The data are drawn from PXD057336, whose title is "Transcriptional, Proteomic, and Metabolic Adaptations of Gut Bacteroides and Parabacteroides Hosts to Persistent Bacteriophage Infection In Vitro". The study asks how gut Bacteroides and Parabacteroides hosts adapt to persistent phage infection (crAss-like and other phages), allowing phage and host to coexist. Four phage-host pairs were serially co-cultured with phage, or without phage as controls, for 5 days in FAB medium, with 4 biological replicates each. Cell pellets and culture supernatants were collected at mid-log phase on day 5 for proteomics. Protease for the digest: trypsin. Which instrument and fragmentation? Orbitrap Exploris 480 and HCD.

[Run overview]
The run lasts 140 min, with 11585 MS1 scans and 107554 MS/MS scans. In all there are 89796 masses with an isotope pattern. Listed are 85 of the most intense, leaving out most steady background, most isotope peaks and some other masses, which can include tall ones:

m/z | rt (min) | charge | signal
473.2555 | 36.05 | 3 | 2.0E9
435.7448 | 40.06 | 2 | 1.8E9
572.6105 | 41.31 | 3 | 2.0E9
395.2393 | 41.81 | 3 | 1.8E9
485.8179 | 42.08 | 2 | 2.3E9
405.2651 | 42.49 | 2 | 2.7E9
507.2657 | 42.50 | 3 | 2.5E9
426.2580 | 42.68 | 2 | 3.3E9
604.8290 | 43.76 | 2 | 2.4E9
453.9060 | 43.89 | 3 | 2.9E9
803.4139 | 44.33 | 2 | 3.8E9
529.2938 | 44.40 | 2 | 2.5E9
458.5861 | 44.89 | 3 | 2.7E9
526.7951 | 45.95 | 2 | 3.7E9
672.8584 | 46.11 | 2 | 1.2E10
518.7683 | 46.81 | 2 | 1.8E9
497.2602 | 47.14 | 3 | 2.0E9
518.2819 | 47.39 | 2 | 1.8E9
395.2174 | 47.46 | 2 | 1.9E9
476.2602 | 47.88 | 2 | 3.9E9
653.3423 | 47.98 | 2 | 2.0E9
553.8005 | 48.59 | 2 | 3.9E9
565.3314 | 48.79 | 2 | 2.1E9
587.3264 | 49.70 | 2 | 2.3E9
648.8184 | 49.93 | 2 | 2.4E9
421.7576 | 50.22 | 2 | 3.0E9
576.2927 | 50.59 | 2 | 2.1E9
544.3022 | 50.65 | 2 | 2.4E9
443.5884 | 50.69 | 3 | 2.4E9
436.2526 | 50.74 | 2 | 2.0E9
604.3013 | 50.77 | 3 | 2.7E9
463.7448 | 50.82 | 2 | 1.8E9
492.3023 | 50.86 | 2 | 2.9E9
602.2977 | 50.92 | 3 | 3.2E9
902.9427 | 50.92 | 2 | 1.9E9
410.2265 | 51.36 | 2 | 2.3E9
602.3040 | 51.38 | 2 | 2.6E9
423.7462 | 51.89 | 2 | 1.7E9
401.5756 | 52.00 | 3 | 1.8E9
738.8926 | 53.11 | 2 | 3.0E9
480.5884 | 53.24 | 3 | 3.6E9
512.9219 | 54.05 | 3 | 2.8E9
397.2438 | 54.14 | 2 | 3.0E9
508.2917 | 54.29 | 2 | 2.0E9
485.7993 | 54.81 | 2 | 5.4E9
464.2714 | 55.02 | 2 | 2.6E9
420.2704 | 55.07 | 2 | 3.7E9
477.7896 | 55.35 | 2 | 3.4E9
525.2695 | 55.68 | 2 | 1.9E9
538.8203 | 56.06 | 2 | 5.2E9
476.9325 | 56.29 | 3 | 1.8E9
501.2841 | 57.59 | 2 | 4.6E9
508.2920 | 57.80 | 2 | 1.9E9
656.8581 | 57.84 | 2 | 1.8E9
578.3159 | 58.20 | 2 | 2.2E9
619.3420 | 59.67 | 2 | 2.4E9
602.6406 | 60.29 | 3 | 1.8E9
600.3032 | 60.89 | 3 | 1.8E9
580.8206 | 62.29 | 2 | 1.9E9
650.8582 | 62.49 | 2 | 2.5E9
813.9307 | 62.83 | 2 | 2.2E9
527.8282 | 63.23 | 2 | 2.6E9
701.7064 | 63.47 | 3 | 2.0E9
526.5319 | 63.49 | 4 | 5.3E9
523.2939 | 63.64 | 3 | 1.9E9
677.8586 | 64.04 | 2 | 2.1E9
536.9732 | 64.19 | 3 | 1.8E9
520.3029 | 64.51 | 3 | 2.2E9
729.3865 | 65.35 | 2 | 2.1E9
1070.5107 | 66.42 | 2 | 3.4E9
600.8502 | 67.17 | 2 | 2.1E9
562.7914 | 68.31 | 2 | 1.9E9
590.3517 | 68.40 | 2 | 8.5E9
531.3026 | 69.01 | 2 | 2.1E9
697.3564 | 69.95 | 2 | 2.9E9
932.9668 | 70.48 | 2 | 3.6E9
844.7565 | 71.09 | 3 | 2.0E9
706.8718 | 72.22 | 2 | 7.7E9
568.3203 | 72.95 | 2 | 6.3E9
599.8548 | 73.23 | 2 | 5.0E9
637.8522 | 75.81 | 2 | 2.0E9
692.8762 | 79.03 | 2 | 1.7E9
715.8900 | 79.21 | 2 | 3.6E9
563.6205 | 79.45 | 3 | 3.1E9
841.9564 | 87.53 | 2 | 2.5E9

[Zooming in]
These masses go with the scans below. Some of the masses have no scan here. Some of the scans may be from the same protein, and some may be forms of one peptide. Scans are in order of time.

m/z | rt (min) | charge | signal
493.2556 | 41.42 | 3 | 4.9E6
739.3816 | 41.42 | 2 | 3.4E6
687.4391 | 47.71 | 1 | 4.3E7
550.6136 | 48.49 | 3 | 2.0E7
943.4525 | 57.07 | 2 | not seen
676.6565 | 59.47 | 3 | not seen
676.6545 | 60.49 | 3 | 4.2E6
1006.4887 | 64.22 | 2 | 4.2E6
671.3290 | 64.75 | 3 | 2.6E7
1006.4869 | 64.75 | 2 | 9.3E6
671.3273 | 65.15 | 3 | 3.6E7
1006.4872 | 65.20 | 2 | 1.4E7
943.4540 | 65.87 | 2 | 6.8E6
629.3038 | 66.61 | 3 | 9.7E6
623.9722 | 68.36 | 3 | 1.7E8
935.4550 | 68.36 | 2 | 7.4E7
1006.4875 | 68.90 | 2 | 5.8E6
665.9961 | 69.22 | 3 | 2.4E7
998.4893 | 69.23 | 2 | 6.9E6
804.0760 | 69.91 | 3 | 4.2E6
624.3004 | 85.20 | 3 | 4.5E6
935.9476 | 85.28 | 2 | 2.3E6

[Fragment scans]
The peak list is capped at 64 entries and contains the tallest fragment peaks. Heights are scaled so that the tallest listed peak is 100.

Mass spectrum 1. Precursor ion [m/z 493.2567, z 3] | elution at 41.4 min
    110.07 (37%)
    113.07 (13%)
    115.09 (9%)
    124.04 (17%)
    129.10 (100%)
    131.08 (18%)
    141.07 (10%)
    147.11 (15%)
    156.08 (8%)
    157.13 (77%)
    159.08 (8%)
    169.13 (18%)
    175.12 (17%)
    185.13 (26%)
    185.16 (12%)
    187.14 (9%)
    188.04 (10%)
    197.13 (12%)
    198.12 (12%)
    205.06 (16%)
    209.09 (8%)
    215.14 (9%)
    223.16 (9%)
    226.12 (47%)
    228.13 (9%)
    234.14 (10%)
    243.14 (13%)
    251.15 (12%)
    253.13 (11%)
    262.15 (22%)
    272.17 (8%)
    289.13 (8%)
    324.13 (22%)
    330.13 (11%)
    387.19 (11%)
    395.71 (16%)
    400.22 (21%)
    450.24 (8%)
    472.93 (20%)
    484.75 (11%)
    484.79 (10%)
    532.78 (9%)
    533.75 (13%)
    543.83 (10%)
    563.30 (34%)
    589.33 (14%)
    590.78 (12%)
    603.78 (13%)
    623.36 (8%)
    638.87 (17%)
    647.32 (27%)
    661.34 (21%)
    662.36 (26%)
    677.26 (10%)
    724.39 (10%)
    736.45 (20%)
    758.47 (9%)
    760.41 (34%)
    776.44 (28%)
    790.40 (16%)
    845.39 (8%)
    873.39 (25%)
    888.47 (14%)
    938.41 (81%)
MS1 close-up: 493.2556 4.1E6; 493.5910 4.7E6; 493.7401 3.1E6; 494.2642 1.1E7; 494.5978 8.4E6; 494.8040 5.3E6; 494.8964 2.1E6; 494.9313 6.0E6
ID: ALLNKPGYEEESK, probability 99%
Matched peaks:
m/z 129.10: y1-H2O
m/z 147.11: y1
m/z 157.13: a2
m/z 185.13: b2
m/z 234.14: y2
m/z 533.75: y9 2+
m/z 590.78: y10 2+
m/z 647.32: y11 2+
m/z 938.41: y8

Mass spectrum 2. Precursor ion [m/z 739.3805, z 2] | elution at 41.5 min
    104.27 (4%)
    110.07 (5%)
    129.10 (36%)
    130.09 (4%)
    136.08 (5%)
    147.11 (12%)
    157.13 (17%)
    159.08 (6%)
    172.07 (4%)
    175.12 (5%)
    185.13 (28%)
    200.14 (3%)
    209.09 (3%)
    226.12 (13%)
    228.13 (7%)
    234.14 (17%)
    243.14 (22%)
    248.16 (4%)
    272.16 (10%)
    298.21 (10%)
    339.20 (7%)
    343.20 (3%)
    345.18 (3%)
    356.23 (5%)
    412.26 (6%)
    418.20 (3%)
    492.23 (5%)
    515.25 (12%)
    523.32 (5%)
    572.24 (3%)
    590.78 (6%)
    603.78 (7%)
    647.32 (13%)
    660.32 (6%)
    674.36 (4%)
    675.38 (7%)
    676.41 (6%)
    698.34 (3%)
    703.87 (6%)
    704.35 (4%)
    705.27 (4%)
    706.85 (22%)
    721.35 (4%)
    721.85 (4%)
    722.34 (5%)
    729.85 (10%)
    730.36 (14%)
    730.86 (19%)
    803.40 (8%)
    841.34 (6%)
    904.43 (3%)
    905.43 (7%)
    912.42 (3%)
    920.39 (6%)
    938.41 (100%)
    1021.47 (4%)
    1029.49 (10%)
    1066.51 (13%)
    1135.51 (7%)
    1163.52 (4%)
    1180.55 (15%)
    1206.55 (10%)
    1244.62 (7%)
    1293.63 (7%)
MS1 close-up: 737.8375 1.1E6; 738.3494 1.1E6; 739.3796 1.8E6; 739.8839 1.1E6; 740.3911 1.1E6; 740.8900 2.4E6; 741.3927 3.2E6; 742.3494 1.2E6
The same neutral mass as scan 1, at another charge and at about the same time. The peaks in common include that scan's b2, y1, y2, y8, y10 2+ and y11 2+.
ID: ALLNKPGYEEESK, probability 99%
Matched peaks:
m/z 129.10: y1-H2O
m/z 130.09: y1-NH3
m/z 136.08: imm. Y
m/z 147.11: y1
m/z 157.13: a2
m/z 185.13: b2
m/z 200.14: internal LN-CO
m/z 228.13: internal LN
m/z 234.14: y2
m/z 243.14: internal NK
m/z 298.21: b3
m/z 339.20: b7-NH3 2+
m/z 345.18: y3-H2O
m/z 356.23: internal LNK
m/z 412.26: b4
m/z 492.23: y4
m/z 523.32: b5-NH3
m/z 590.78: y10 2+
m/z 647.32: y11 2+
m/z 676.41: b7-H2O
m/z 703.87: y12 2+
m/z 705.27: internal PGYEEE
m/z 920.39: y8-H2O
m/z 938.41: y8
m/z 1066.51: y9
m/z 1163.52: y10-NH3
m/z 1180.55: y10
m/z 1244.62: b11
m/z 1293.63: y11

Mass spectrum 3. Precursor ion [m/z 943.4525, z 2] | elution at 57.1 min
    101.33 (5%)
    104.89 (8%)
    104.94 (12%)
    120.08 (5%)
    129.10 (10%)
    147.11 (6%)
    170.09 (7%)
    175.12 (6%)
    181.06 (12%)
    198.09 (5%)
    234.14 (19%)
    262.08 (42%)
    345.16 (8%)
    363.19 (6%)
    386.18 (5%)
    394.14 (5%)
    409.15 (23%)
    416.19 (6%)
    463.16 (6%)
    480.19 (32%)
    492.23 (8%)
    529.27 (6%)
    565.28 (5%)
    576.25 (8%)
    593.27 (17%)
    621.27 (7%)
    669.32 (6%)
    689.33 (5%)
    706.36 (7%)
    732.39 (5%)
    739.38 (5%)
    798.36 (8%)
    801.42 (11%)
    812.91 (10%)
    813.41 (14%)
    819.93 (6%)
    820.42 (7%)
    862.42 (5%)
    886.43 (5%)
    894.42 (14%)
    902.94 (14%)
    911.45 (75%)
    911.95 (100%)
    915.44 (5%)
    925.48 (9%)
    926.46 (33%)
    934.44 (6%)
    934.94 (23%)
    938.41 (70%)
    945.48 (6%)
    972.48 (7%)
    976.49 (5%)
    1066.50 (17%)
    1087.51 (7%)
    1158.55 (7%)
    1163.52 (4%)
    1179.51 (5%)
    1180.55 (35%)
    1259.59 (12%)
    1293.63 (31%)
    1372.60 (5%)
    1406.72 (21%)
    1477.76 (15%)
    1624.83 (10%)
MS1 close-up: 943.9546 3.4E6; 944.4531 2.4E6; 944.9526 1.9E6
Against scan 1, this peptide measures about 408.14 Da heavier. The peaks in common include that scan's y1, y2 and y8. Shifted by that mass: that scan's b2 to 593.27 (b5 here).
ID: NM(ox)FALLNKPGYEEESK, probability 99%
Matched peaks:
m/z 120.08: imm. F
m/z 129.10: y1-H2O
m/z 147.11: y1
m/z 198.09: b2-CH4SO
m/z 234.14: y2
m/z 262.08: b2
m/z 363.19: y3
m/z 409.15: b3
m/z 416.19: b4-CH4SO
m/z 463.16: b4-NH3
m/z 480.19: b4
m/z 492.23: y4
m/z 529.27: b5-CH4SO
m/z 565.28: a5
m/z 576.25: b5-NH3
m/z 593.27: b5
m/z 621.27: y5
m/z 689.33: b6-NH3
m/z 706.36: b6
m/z 739.38: y13 2+
m/z 812.91: y14 2+
m/z 813.41: y14 2+ M+1
m/z 886.43: y15 2+
m/z 911.45: precursor-CH4SO 2+
m/z 911.95: precursor-CH4SO 2+ M+1
m/z 934.44: precursor-H2O 2+
m/z 934.94: precursor-NH3 2+
m/z 938.41: y8
m/z 1066.50: y9
m/z 1163.52: y10-NH3
m/z 1180.55: y10
m/z 1293.63: y11
m/z 1406.72: y12
m/z 1477.76: y13
m/z 1624.83: y14

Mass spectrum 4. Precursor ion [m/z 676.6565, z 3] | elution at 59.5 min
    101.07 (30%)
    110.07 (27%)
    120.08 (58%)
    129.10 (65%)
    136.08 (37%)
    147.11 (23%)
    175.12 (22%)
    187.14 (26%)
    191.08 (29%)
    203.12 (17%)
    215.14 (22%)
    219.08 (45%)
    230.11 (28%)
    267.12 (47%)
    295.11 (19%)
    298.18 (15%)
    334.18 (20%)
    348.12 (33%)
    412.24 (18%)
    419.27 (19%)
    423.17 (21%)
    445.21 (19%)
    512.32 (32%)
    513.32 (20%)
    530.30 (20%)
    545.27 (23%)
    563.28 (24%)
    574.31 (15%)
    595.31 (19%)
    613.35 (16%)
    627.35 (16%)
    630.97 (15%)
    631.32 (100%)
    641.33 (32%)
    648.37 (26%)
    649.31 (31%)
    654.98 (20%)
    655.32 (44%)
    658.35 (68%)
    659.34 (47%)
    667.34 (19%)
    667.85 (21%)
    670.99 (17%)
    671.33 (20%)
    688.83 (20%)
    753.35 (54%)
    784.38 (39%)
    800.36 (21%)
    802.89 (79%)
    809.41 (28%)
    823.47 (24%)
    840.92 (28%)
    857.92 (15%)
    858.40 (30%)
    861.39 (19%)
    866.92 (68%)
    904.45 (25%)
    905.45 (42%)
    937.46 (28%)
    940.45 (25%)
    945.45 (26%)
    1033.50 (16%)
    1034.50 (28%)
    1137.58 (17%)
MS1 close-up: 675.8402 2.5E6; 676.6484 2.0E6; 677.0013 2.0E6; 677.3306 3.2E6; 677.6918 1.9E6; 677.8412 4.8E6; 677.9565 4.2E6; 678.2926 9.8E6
ID: M(ox)AELGTQLAHVDGGVPNM(ox)R, probability 90%
Matched peaks:
m/z 101.07: imm. Q
m/z 110.07: imm. H
m/z 175.12: y1
m/z 191.08: a2
m/z 219.08: b2
m/z 348.12: b3
m/z 670.99: precursor-NH3 3+
m/z 784.38: y15 2+
m/z 840.92: y16 2+
m/z 861.39: y8
m/z 905.45: y17 2+

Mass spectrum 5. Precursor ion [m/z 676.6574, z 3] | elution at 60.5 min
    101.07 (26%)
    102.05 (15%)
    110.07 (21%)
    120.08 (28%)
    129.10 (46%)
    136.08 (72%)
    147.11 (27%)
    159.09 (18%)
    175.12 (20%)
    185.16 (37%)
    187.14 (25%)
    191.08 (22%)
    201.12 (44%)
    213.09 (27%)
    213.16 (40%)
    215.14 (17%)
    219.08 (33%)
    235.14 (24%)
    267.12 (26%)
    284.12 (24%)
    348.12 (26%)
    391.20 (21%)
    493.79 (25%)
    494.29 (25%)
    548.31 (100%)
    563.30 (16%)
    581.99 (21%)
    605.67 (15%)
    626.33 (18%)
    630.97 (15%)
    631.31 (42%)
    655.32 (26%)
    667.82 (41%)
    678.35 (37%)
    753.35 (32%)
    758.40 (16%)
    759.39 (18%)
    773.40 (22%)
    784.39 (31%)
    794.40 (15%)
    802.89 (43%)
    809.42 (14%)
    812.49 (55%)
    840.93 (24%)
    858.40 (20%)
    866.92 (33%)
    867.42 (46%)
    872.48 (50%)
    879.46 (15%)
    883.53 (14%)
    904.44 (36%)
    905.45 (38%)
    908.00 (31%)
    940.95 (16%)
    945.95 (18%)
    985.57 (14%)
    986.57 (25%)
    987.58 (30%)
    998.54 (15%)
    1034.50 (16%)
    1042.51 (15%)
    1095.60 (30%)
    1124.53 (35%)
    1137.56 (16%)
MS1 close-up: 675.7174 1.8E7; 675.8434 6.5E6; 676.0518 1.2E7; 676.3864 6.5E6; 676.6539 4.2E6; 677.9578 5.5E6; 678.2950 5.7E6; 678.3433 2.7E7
Same precursor as scan 4. The peaks in common include scan 4's b2, b3, y1, y15 2+, y16 2+ and y17 2+.
ID: M(ox)AELGTQLAHVDGGVPNM(ox)R, probability 90%
Matched peaks:
m/z 101.07: imm. Q
m/z 102.05: imm. E
m/z 110.07: imm. H
m/z 175.12: y1
m/z 191.08: a2
m/z 219.08: b2
m/z 284.12: b3-CH4SO
m/z 348.12: b3
m/z 784.39: y15 2+
m/z 840.93: y16 2+
m/z 905.45: y17 2+

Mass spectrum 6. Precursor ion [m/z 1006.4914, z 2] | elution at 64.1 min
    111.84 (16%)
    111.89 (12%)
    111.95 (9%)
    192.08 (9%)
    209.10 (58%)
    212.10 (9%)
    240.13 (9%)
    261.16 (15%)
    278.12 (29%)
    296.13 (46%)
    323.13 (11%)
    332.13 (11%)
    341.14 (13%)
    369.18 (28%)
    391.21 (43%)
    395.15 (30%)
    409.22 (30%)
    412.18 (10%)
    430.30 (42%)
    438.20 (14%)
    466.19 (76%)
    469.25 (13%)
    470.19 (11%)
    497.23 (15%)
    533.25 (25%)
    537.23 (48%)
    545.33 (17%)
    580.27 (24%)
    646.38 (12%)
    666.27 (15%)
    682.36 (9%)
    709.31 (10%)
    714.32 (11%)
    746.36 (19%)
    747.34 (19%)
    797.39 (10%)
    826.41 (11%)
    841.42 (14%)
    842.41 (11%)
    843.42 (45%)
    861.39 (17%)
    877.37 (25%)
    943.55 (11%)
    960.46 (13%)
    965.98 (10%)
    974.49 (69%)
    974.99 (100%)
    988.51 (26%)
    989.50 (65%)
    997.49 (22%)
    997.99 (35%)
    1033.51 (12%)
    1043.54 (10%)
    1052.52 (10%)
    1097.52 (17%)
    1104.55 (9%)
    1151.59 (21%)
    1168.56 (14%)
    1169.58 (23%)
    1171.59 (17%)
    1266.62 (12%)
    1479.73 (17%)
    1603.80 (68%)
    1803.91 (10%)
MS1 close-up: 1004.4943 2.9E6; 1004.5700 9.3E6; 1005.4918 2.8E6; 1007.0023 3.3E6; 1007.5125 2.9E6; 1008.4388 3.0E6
ID: MAELGTQLAHVDGGVPNM(ox)R, probability 90%
Matched peaks:
m/z 332.13: b3
m/z 469.25: y4-CH4SO
m/z 533.25: y4
m/z 682.36: y7-CH4SO
m/z 746.36: y7
m/z 797.39: y8-CH4SO
m/z 826.41: b8-H2O
m/z 861.39: y8
m/z 960.46: y9
m/z 974.49: precursor-CH4SO 2+
m/z 974.99: precursor-CH4SO 2+ M+1
m/z 997.49: precursor-H2O 2+
m/z 997.99: precursor-H2O 2+ M+1
m/z 1033.51: y10-CH4SO
m/z 1052.52: b10
m/z 1097.52: y10
m/z 1104.55: y11-CH4SO
m/z 1151.59: b11
m/z 1168.56: y11
m/z 1266.62: b12
m/z 1479.73: b15

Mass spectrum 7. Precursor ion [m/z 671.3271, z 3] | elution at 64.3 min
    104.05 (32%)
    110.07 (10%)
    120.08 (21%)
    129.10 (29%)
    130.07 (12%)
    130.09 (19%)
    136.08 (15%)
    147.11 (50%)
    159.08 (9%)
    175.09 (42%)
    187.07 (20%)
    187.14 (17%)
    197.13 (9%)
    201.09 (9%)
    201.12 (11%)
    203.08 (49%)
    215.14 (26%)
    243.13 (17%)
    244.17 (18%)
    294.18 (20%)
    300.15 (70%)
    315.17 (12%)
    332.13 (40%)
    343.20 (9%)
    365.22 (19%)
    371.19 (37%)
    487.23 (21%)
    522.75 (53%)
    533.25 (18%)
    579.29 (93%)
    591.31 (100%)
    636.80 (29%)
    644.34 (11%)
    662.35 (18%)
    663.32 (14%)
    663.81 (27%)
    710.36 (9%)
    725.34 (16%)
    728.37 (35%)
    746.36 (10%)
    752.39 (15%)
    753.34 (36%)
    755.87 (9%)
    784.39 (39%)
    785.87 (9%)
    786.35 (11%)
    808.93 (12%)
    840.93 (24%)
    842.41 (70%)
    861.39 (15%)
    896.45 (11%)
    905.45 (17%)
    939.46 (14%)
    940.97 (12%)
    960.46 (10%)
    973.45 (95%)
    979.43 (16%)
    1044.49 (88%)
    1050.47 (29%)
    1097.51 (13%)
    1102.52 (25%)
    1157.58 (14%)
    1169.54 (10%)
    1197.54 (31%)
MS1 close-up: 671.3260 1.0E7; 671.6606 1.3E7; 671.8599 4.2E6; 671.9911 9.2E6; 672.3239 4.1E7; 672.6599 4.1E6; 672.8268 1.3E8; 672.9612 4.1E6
The same neutral mass as scan 6, at another charge and at about the same time. The peaks in common include scan 6's b3, y4, y7, y8, y9 and y10.
ID: MAELGTQLAHVDGGVPNM(ox)R, probability 99%
Matched peaks:
m/z 104.05: imm. M
m/z 110.07: imm. H
m/z 175.09: a2
m/z 203.08: b2
m/z 300.15: internal ELG
m/z 332.13: b3
m/z 343.20: internal TQL
m/z 371.19: internal AELG
m/z 533.25: y4
m/z 746.36: y7
m/z 752.39: y15-CH4SO 2+
m/z 755.87: y14 2+
m/z 784.39: y15 2+
m/z 808.93: y16-CH4SO 2+
m/z 840.93: y16 2+
m/z 861.39: y8
m/z 896.45: y17-H2O 2+
m/z 905.45: y17 2+
m/z 940.97: y18 2+
m/z 960.46: y9
m/z 1097.51: y10

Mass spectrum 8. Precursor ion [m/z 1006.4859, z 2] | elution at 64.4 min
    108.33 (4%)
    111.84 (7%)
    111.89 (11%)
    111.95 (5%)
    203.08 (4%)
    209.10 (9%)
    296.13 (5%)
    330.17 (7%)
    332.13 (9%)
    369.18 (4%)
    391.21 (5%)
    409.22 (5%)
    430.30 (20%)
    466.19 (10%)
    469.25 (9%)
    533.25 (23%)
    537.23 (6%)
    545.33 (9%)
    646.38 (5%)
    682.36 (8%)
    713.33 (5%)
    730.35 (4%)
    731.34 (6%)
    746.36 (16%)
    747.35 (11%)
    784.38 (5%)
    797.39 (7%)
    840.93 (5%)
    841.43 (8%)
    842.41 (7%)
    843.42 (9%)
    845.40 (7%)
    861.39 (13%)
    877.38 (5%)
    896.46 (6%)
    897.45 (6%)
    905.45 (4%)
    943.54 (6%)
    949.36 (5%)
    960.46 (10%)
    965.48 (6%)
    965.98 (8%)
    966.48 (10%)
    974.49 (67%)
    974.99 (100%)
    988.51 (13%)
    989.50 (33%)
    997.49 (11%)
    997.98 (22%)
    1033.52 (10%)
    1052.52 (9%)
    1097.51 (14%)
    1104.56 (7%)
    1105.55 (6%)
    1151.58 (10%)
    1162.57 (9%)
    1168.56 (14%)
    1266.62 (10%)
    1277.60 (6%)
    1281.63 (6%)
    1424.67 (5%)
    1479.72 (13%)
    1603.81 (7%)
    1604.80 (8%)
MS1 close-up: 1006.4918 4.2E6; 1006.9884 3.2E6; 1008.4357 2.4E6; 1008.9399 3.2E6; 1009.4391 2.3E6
The same neutral mass as scan 7, in a different charge state and at about the same time. Recurring here: scan 7's y4, y7, y8, y9, y10, y15 2+, y16 2+ and y17 2+.
ID: MAELGTQLAHVDGGVPNM(ox)R, probability 99%
Matched peaks:
m/z 203.08: b2
m/z 332.13: b3
m/z 469.25: y4-CH4SO
m/z 533.25: y4
m/z 682.36: y7-CH4SO
m/z 713.33: b7-H2O
m/z 731.34: b7
m/z 746.36: y7
m/z 784.38: y15 2+
m/z 797.39: y8-CH4SO
m/z 840.93: y16 2+
m/z 841.43: y16 2+ M+1
m/z 861.39: y8
m/z 896.46: y9-CH4SO
m/z 897.45: b9-H2O
m/z 905.45: y17 2+
m/z 960.46: y9
m/z 974.49: precursor-CH4SO 2+
m/z 974.99: precursor-CH4SO 2+ M+1
m/z 997.49: precursor-H2O 2+
m/z 997.98: precursor-NH3 2+
m/z 1033.52: y10-CH4SO
m/z 1052.52: b10
m/z 1097.51: y10
m/z 1151.58: b11
m/z 1168.56: y11
m/z 1266.62: b12
m/z 1281.63: y12
m/z 1479.72: b15

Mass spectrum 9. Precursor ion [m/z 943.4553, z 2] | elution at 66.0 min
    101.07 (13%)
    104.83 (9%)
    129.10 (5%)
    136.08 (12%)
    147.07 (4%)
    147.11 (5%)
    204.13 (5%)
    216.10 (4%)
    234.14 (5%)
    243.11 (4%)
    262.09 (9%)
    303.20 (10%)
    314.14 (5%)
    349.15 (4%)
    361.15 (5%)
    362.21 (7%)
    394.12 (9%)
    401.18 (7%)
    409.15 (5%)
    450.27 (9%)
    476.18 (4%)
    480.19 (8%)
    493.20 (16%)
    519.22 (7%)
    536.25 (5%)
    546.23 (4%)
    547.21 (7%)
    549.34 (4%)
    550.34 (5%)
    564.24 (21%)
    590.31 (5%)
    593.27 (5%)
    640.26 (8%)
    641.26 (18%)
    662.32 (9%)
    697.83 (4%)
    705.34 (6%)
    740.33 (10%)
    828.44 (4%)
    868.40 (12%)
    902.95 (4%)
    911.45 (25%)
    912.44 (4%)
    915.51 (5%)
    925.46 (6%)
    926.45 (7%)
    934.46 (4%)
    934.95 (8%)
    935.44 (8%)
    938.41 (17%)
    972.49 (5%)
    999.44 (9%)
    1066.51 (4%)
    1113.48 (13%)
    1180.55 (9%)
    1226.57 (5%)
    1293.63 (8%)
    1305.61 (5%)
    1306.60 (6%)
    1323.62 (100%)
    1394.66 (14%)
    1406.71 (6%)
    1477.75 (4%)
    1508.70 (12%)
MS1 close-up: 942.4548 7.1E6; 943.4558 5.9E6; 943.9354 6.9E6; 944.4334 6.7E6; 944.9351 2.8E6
Same precursor as scan 3, but 9 min later. Shared peaks include that scan's y1, y2, y8, y9, y10, y11, y12 and y13.
ID: NM(ox)FALLNKPGYEEESK, probability 99%
Matched peaks:
m/z 129.10: y1-H2O
m/z 136.08: imm. Y
m/z 147.11: y1
m/z 234.14: y2
m/z 262.09: b2
m/z 409.15: b3
m/z 480.19: b4
m/z 593.27: b5
m/z 911.45: precursor-CH4SO 2+
m/z 934.95: precursor-NH3 2+
m/z 938.41: y8
m/z 1066.51: y9
m/z 1180.55: y10
m/z 1293.63: y11
m/z 1406.71: y12
m/z 1477.75: y13
Probably co-isolated: YSQNAPLNMYDEVNTK (2+), giving b5 564.24, y5 590.31, y6 705.34, y7 868.40, y8 999.44, y9 1113.48, y10 1226.57, y11 1323.62, y12 1394.66, y13 1508.70

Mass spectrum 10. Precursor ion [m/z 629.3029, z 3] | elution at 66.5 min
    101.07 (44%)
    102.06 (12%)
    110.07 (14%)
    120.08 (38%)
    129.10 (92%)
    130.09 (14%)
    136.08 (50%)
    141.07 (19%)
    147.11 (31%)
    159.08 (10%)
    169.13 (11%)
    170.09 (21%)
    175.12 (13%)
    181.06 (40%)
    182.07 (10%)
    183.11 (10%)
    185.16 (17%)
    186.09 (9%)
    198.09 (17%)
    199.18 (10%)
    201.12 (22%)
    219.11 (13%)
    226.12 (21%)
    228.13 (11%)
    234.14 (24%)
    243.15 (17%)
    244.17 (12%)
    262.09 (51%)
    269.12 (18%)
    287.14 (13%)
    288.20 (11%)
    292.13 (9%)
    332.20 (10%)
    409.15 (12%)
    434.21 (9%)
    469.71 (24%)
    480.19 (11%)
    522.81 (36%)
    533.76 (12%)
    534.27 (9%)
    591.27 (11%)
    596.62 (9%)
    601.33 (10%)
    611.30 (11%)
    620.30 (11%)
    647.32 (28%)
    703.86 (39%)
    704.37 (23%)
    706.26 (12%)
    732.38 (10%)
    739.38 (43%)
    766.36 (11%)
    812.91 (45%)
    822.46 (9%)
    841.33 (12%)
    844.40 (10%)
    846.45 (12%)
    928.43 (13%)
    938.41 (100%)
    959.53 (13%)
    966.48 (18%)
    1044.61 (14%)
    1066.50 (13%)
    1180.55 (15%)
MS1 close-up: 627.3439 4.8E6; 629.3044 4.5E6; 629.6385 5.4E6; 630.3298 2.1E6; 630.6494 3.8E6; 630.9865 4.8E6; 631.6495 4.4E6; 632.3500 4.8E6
The same neutral mass as scan 3, in a different charge state, but 9 min later. Shared peaks include that scan's b4, y1, y2, y8, y9, y10, y13 2+ and y14 2+.
ID: NM(ox)FALLNKPGYEEESK, probability 99%
Matched peaks:
m/z 102.06: imm. E
m/z 120.08: imm. F
m/z 129.10: y1-H2O
m/z 130.09: y1-NH3
m/z 136.08: imm. Y
m/z 147.11: y1
m/z 198.09: b2-CH4SO
m/z 219.11: internal FA
m/z 228.13: internal LN
m/z 234.14: y2
m/z 243.15: internal NK
m/z 262.09: b2
m/z 332.20: internal FAL
m/z 409.15: b3
m/z 469.71: y8 2+
m/z 480.19: b4
m/z 533.76: y9 2+
m/z 647.32: y11 2+
m/z 703.86: y12 2+
m/z 739.38: y13 2+
m/z 812.91: y14 2+
m/z 938.41: y8
m/z 1066.50: y9
m/z 1180.55: y10

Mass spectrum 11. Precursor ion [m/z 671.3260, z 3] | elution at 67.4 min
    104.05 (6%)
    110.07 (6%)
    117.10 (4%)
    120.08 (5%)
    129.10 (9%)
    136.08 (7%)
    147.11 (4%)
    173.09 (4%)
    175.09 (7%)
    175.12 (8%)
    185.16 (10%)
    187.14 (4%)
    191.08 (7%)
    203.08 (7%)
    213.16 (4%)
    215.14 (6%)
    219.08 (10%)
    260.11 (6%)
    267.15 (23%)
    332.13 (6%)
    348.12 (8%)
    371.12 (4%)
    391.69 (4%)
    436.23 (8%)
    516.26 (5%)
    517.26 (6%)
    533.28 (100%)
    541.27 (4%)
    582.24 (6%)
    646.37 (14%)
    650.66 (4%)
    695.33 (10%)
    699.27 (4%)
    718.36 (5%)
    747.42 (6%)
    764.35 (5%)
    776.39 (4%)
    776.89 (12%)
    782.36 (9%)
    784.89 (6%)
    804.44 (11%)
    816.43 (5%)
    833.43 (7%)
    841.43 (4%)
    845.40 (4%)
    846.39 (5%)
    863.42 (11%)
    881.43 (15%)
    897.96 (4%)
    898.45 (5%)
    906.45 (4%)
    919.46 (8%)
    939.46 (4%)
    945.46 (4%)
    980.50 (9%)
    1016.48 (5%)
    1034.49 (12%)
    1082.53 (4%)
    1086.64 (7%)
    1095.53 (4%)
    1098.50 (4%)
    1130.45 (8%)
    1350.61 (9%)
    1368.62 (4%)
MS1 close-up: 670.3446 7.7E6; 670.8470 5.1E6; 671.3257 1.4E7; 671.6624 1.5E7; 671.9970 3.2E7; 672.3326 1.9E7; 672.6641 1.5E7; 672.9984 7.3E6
Against scan 4, this peptide measures about 15.99 Da lighter. Recurring here: scan 4's b2, b3 and y1. Moved by the same mass, divided by the ion's charge: that scan's y8 to 845.40, y15 2+ to 776.39.
ID: M(ox)AELGTQLAHVDGGVPNMR, probability 90%
Matched peaks:
m/z 104.05: imm. M
m/z 110.07: imm. H
m/z 175.12: y1
m/z 191.08: a2
m/z 219.08: b2
m/z 348.12: b3
m/z 517.26: y4
m/z 541.27: y10 2+
m/z 776.39: y15 2+
m/z 845.40: y8

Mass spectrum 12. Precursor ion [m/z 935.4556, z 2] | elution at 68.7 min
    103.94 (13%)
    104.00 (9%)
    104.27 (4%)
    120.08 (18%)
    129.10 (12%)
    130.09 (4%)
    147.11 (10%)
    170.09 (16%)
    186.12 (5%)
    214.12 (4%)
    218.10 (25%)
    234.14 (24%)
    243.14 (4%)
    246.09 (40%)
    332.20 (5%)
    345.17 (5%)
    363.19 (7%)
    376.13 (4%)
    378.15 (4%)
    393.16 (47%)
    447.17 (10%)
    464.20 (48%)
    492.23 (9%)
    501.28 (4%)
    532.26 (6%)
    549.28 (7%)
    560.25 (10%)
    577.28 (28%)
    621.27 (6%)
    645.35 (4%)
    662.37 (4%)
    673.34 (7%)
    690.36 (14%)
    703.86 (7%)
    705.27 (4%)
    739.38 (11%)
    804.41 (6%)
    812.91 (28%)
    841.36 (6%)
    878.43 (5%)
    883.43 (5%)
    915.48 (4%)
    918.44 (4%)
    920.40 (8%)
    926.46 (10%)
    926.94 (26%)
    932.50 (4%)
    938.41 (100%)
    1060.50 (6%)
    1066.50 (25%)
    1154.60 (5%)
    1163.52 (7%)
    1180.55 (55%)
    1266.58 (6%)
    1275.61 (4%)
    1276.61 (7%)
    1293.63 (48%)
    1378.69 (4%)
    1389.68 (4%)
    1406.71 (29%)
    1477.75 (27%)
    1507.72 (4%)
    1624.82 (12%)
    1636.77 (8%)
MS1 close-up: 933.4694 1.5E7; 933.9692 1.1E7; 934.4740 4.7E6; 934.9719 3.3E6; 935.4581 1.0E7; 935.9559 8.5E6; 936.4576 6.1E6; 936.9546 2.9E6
Against scan 10, the neutral mass is about 15.99 Da lighter. The peaks in common include that scan's y1, y2, y8, y9, y10, y12 2+, y13 2+ and y14 2+. Shifted by that mass: that scan's b2 to 246.09, b3 to 393.16, b4 to 464.20.
ID: NMFALLNKPGYEEESK, probability 99%
Matched peaks:
m/z 120.08: imm. F
m/z 129.10: y1-H2O
m/z 130.09: y1-NH3
m/z 147.11: y1
m/z 218.10: a2
m/z 234.14: y2
m/z 243.14: internal NK
m/z 246.09: b2
m/z 332.20: internal FAL
m/z 345.17: y3-H2O
m/z 363.19: y3
m/z 376.13: b3-NH3
m/z 393.16: b3
m/z 447.17: b4-NH3
m/z 464.20: b4
m/z 492.23: y4
m/z 549.28: a5
m/z 560.25: b5-NH3
m/z 577.28: b5
m/z 621.27: y5
m/z 662.37: a6
m/z 673.34: b6-NH3
m/z 690.36: b6
m/z 703.86: y12 2+
m/z 705.27: internal PGYEEE
m/z 739.38: y13 2+
m/z 804.41: b7
m/z 812.91: y14 2+
m/z 841.36: y7
m/z 878.43: y15 2+
m/z 915.48: b8-NH3
m/z 920.40: y8-H2O
m/z 926.46: precursor-H2O 2+
m/z 926.94: precursor-NH3 2+
m/z 932.50: b8
m/z 938.41: y8
m/z 1066.50: y9
m/z 1163.52: y10-NH3
m/z 1180.55: y10
m/z 1275.61: y11-H2O
m/z 1276.61: y11-NH3
m/z 1293.63: y11
m/z 1378.69: b12
m/z 1389.68: y12-NH3
m/z 1406.71: y12
m/z 1477.75: y13
m/z 1507.72: b13
m/z 1624.82: y14
m/z 1636.77: b14

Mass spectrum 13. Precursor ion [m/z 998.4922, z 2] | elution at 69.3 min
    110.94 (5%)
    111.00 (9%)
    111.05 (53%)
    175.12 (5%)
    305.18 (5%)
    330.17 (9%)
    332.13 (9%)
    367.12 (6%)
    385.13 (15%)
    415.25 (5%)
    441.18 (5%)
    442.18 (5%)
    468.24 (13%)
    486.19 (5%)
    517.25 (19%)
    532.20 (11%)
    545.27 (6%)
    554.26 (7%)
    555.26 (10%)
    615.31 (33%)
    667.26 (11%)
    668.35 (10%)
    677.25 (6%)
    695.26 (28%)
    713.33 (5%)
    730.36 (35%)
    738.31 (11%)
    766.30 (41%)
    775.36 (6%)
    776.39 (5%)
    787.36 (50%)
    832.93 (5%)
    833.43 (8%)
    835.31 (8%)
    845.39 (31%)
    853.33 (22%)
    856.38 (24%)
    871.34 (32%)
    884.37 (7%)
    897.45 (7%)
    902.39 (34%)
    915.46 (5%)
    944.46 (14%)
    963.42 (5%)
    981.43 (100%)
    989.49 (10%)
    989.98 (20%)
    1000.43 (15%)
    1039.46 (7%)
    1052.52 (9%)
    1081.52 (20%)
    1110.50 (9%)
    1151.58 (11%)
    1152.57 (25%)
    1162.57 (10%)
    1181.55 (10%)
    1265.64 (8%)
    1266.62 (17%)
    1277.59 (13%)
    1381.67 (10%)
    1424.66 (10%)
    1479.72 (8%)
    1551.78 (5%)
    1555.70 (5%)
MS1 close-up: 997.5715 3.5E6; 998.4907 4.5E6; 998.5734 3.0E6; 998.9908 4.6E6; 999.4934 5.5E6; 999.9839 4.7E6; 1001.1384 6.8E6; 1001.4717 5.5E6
Against scan 11, the neutral mass is about 15.99 Da lighter. The peaks in common include that scan's y1, y4, y8 and y15 2+. Shifted by that mass: that scan's b3 to 332.13.
ID: MAELGTQLAHVDGGVPNMR, probability 99%
Matched peaks:
m/z 175.12: y1
m/z 332.13: b3
m/z 517.25: y4
m/z 713.33: b7-H2O
m/z 730.36: y7
m/z 776.39: y15 2+
m/z 832.93: y16 2+
m/z 833.43: y16 2+ M+1
m/z 845.39: y8
m/z 897.45: y17 2+
m/z 915.46: b9
m/z 944.46: y9
m/z 989.49: precursor-H2O 2+
m/z 989.98: precursor-NH3 2+
m/z 1052.52: b10
m/z 1081.52: y10
m/z 1151.58: b11
m/z 1152.57: y11
m/z 1265.64: y12
m/z 1266.62: b12
m/z 1479.72: b15
m/z 1551.78: y15
Probably co-isolated: ITDIMFDGTDEDLRQTK (2+), giving b3 330.17, y10 1162.57, y11 1277.59, y12 1424.66, y13 1555.70

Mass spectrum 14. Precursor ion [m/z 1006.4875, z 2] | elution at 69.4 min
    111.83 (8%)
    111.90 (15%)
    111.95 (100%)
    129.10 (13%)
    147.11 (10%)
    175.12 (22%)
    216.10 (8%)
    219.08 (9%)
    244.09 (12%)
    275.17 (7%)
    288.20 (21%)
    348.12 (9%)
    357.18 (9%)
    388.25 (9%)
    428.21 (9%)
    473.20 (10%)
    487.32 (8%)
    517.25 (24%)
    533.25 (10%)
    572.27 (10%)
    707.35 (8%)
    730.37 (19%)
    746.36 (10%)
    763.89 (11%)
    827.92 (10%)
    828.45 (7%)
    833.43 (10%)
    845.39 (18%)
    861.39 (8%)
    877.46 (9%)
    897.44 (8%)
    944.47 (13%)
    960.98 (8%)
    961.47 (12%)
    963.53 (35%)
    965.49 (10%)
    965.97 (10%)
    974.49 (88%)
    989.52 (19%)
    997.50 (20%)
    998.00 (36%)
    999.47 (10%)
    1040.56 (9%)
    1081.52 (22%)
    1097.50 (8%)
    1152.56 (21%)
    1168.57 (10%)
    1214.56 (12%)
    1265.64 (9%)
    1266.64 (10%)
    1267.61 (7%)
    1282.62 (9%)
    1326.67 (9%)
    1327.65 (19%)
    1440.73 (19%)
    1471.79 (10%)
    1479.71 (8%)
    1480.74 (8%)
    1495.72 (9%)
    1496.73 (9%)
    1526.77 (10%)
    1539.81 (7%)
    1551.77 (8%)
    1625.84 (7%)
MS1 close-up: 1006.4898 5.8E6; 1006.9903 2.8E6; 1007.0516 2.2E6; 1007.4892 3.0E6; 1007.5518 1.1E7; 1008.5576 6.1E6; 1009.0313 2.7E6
Same neutral mass as scan 11, in a different charge state, but 2 min later. Recurring here: scan 11's b2, b3, y1, y4 and y8.
ID: M(ox)AELGTQLAHVDGGVPNMR, probability 99%
Matched peaks:
m/z 175.12: y1
m/z 219.08: b2
m/z 348.12: b3
m/z 517.25: y4
m/z 730.37: y7
m/z 845.39: y8
m/z 897.44: y17 2+
m/z 944.47: y9
m/z 974.49: precursor-CH4SO 2+
m/z 1081.52: y10
m/z 1152.56: y11
m/z 1265.64: y12
m/z 1266.64: y12 M+1
m/z 1282.62: b12
m/z 1495.72: b15
m/z 1496.73: b15 M+1
m/z 1551.77: y15

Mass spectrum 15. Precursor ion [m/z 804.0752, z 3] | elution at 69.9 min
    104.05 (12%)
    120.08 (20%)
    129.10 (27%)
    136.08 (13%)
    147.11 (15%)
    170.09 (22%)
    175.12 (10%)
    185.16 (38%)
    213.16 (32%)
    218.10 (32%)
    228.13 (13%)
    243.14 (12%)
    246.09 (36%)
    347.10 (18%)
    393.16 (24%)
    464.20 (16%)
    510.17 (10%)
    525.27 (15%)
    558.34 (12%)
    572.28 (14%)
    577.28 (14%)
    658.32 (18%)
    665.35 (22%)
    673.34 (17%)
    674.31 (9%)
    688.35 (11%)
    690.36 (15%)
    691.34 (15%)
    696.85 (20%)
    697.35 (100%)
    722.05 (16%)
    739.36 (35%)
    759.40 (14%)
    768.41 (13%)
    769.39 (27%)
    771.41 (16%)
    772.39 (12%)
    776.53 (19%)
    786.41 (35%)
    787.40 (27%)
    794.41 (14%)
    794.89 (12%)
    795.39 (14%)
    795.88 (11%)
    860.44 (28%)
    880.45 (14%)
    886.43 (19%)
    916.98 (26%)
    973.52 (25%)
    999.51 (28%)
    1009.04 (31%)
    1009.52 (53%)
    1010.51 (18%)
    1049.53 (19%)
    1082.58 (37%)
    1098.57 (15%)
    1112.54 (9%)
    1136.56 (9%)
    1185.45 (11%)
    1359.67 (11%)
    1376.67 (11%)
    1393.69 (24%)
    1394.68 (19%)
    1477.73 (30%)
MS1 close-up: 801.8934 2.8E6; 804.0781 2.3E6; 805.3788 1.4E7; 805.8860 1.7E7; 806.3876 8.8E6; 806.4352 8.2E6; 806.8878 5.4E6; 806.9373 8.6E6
ID: NMFALLNKPGYEEESKAIQAR as its M+1 isotope, probability 90%
Matched peaks:
m/z 104.05: imm. M
m/z 120.08: imm. F
m/z 136.08: imm. Y
m/z 175.12: y1
m/z 218.10: a2
m/z 228.13: internal LN
m/z 243.14: internal NK
m/z 246.09: b2
m/z 393.16: b3
m/z 464.20: b4
m/z 558.34: y5
m/z 572.28: y10-NH3 2+
m/z 577.28: b5
m/z 673.34: b6-NH3
m/z 690.36: b6
m/z 722.05: y19 3+
m/z 739.36: y13 2+
m/z 794.41: y14-H2O 2+
m/z 794.89: y14-NH3 2+
m/z 795.39: y14-NH3 2+ M+1
m/z 860.44: y15 2+
m/z 916.98: y16 2+
m/z 973.52: y17 2+
m/z 1009.04: y18 2+
m/z 1009.52: b18-H2O 2+
m/z 1082.58: y19 2+
m/z 1477.73: y13

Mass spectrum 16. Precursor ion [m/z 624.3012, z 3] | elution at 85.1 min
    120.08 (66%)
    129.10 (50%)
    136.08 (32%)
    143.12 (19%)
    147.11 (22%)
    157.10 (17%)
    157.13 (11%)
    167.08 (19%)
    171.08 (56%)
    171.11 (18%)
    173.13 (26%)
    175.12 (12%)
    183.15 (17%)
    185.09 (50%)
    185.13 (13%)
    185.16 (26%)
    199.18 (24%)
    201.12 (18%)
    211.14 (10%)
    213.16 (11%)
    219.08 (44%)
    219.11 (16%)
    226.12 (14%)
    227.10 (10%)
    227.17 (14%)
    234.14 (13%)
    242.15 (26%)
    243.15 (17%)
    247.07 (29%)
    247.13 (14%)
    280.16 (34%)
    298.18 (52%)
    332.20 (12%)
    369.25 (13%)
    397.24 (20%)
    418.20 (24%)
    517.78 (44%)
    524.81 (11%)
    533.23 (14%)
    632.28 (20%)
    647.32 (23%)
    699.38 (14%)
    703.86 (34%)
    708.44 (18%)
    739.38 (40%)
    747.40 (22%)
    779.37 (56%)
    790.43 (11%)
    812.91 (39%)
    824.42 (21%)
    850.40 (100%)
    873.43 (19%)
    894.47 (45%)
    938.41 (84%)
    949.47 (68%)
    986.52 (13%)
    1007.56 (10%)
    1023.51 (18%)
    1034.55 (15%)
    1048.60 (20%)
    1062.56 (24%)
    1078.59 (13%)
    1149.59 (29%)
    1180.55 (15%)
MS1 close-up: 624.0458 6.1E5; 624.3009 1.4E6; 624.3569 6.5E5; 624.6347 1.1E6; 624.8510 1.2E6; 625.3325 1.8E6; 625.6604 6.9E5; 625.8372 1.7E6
Relative to scan 12, the neutral mass is about 0.99 Da heavier. The peaks in common include that scan's y1, y2, y8, y10, y12 2+, y13 2+ and y14 2+. Moved by the same mass: scan 12's b2 to 247.07.
ID: N(deam)MFALLNKPGYEEESK, probability 98%
Matched peaks:
m/z 120.08: imm. F
m/z 129.10: y1-H2O
m/z 136.08: imm. Y
m/z 147.11: y1
m/z 219.08: a2
m/z 234.14: y2
m/z 247.07: b2
m/z 332.20: internal FAL
m/z 647.32: y11 2+
m/z 703.86: y12 2+
m/z 739.38: y13 2+
m/z 812.91: y14 2+
m/z 938.41: y8
m/z 1180.55: y10

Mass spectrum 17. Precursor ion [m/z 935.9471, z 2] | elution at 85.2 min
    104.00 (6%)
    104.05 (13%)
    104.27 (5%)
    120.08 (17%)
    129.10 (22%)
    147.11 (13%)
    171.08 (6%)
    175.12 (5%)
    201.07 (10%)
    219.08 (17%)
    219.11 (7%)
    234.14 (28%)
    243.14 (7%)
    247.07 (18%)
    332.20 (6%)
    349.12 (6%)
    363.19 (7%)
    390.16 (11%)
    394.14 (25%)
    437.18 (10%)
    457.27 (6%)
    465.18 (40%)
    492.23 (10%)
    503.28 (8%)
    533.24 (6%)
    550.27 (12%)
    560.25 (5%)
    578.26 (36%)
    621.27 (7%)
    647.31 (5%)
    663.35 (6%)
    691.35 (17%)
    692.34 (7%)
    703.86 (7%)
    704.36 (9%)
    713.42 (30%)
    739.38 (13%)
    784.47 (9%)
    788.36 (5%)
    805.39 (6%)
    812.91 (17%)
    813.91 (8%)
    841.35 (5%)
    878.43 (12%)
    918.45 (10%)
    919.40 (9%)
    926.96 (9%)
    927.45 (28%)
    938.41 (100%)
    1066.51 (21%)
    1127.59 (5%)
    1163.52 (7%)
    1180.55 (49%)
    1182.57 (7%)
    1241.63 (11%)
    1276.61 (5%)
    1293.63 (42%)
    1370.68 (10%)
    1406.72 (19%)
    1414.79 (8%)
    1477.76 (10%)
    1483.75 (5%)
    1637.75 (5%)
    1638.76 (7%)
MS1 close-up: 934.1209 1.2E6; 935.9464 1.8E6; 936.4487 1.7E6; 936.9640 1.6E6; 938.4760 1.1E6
ID: NMFALLDKPGYEEESK, probability 99%
Matched peaks:
m/z 104.05: imm. M
m/z 120.08: imm. F
m/z 129.10: y1-H2O
m/z 147.11: y1
m/z 234.14: y2
m/z 332.20: internal FAL
m/z 363.19: y3
m/z 492.23: y4
m/z 560.25: b5-NH3
m/z 621.27: y5
m/z 788.36: b7-NH3
m/z 805.39: b7
m/z 841.35: y7
m/z 938.41: y8
m/z 1066.51: y9
m/z 1163.52: y10-H2O
m/z 1276.61: y11-H2O
m/z 1637.75: b14
m/z 1638.76: b14 M+1

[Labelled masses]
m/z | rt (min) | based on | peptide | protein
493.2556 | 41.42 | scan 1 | ALLNKPGYEEESK | pgi
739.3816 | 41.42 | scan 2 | ALLNKPGYEEESK | pgi
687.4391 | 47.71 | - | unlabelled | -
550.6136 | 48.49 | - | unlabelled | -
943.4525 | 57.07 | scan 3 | NM(ox)FALLNKPGYEEESK | pgi
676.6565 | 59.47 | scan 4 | M(ox)AELGTQLAHVDGGVPNM(ox)R | pgi
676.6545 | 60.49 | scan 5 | M(ox)AELGTQLAHVDGGVPNM(ox)R | pgi
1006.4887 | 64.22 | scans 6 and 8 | MAELGTQLAHVDGGVPNM(ox)R | pgi
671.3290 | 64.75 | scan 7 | MAELGTQLAHVDGGVPNM(ox)R | pgi
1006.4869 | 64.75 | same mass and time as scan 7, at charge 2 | MAELGTQLAHVDGGVPNM(ox)R | pgi
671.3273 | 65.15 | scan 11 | M(ox)AELGTQLAHVDGGVPNMR | pgi
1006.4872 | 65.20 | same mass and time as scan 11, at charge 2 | M(ox)AELGTQLAHVDGGVPNMR | pgi
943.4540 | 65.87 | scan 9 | NM(ox)FALLNKPGYEEESK | pgi
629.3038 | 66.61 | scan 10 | NM(ox)FALLNKPGYEEESK | pgi
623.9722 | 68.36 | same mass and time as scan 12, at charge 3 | NMFALLNKPGYEEESK | pgi
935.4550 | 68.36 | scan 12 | NMFALLNKPGYEEESK | pgi
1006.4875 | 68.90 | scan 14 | M(ox)AELGTQLAHVDGGVPNMR | pgi
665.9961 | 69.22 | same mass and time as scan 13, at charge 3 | MAELGTQLAHVDGGVPNMR | pgi
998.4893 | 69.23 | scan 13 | MAELGTQLAHVDGGVPNMR | pgi
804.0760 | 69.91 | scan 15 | NMFALLNKPGYEEESKAIQAR as its M+1 isotope | pgi
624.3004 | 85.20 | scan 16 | N(deam)MFALLNKPGYEEESK | pgi
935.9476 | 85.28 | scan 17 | NMFALLDKPGYEEESK | pgi (or a close relative)

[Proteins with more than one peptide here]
- Scans 1, 2, 3, 4, 5, 6, 7, 8, 9, 10, 11, 12, 13, 14, 15, 16 and 17: 5 peptides of Glucose-6-phosphate isomerase (pgi, A0A3E4KYN7, Bacteroides intestinalis). These scans cover residues 361-379 and 424-444 of its 445 residues. 1 of the peptides could also come from a close relative.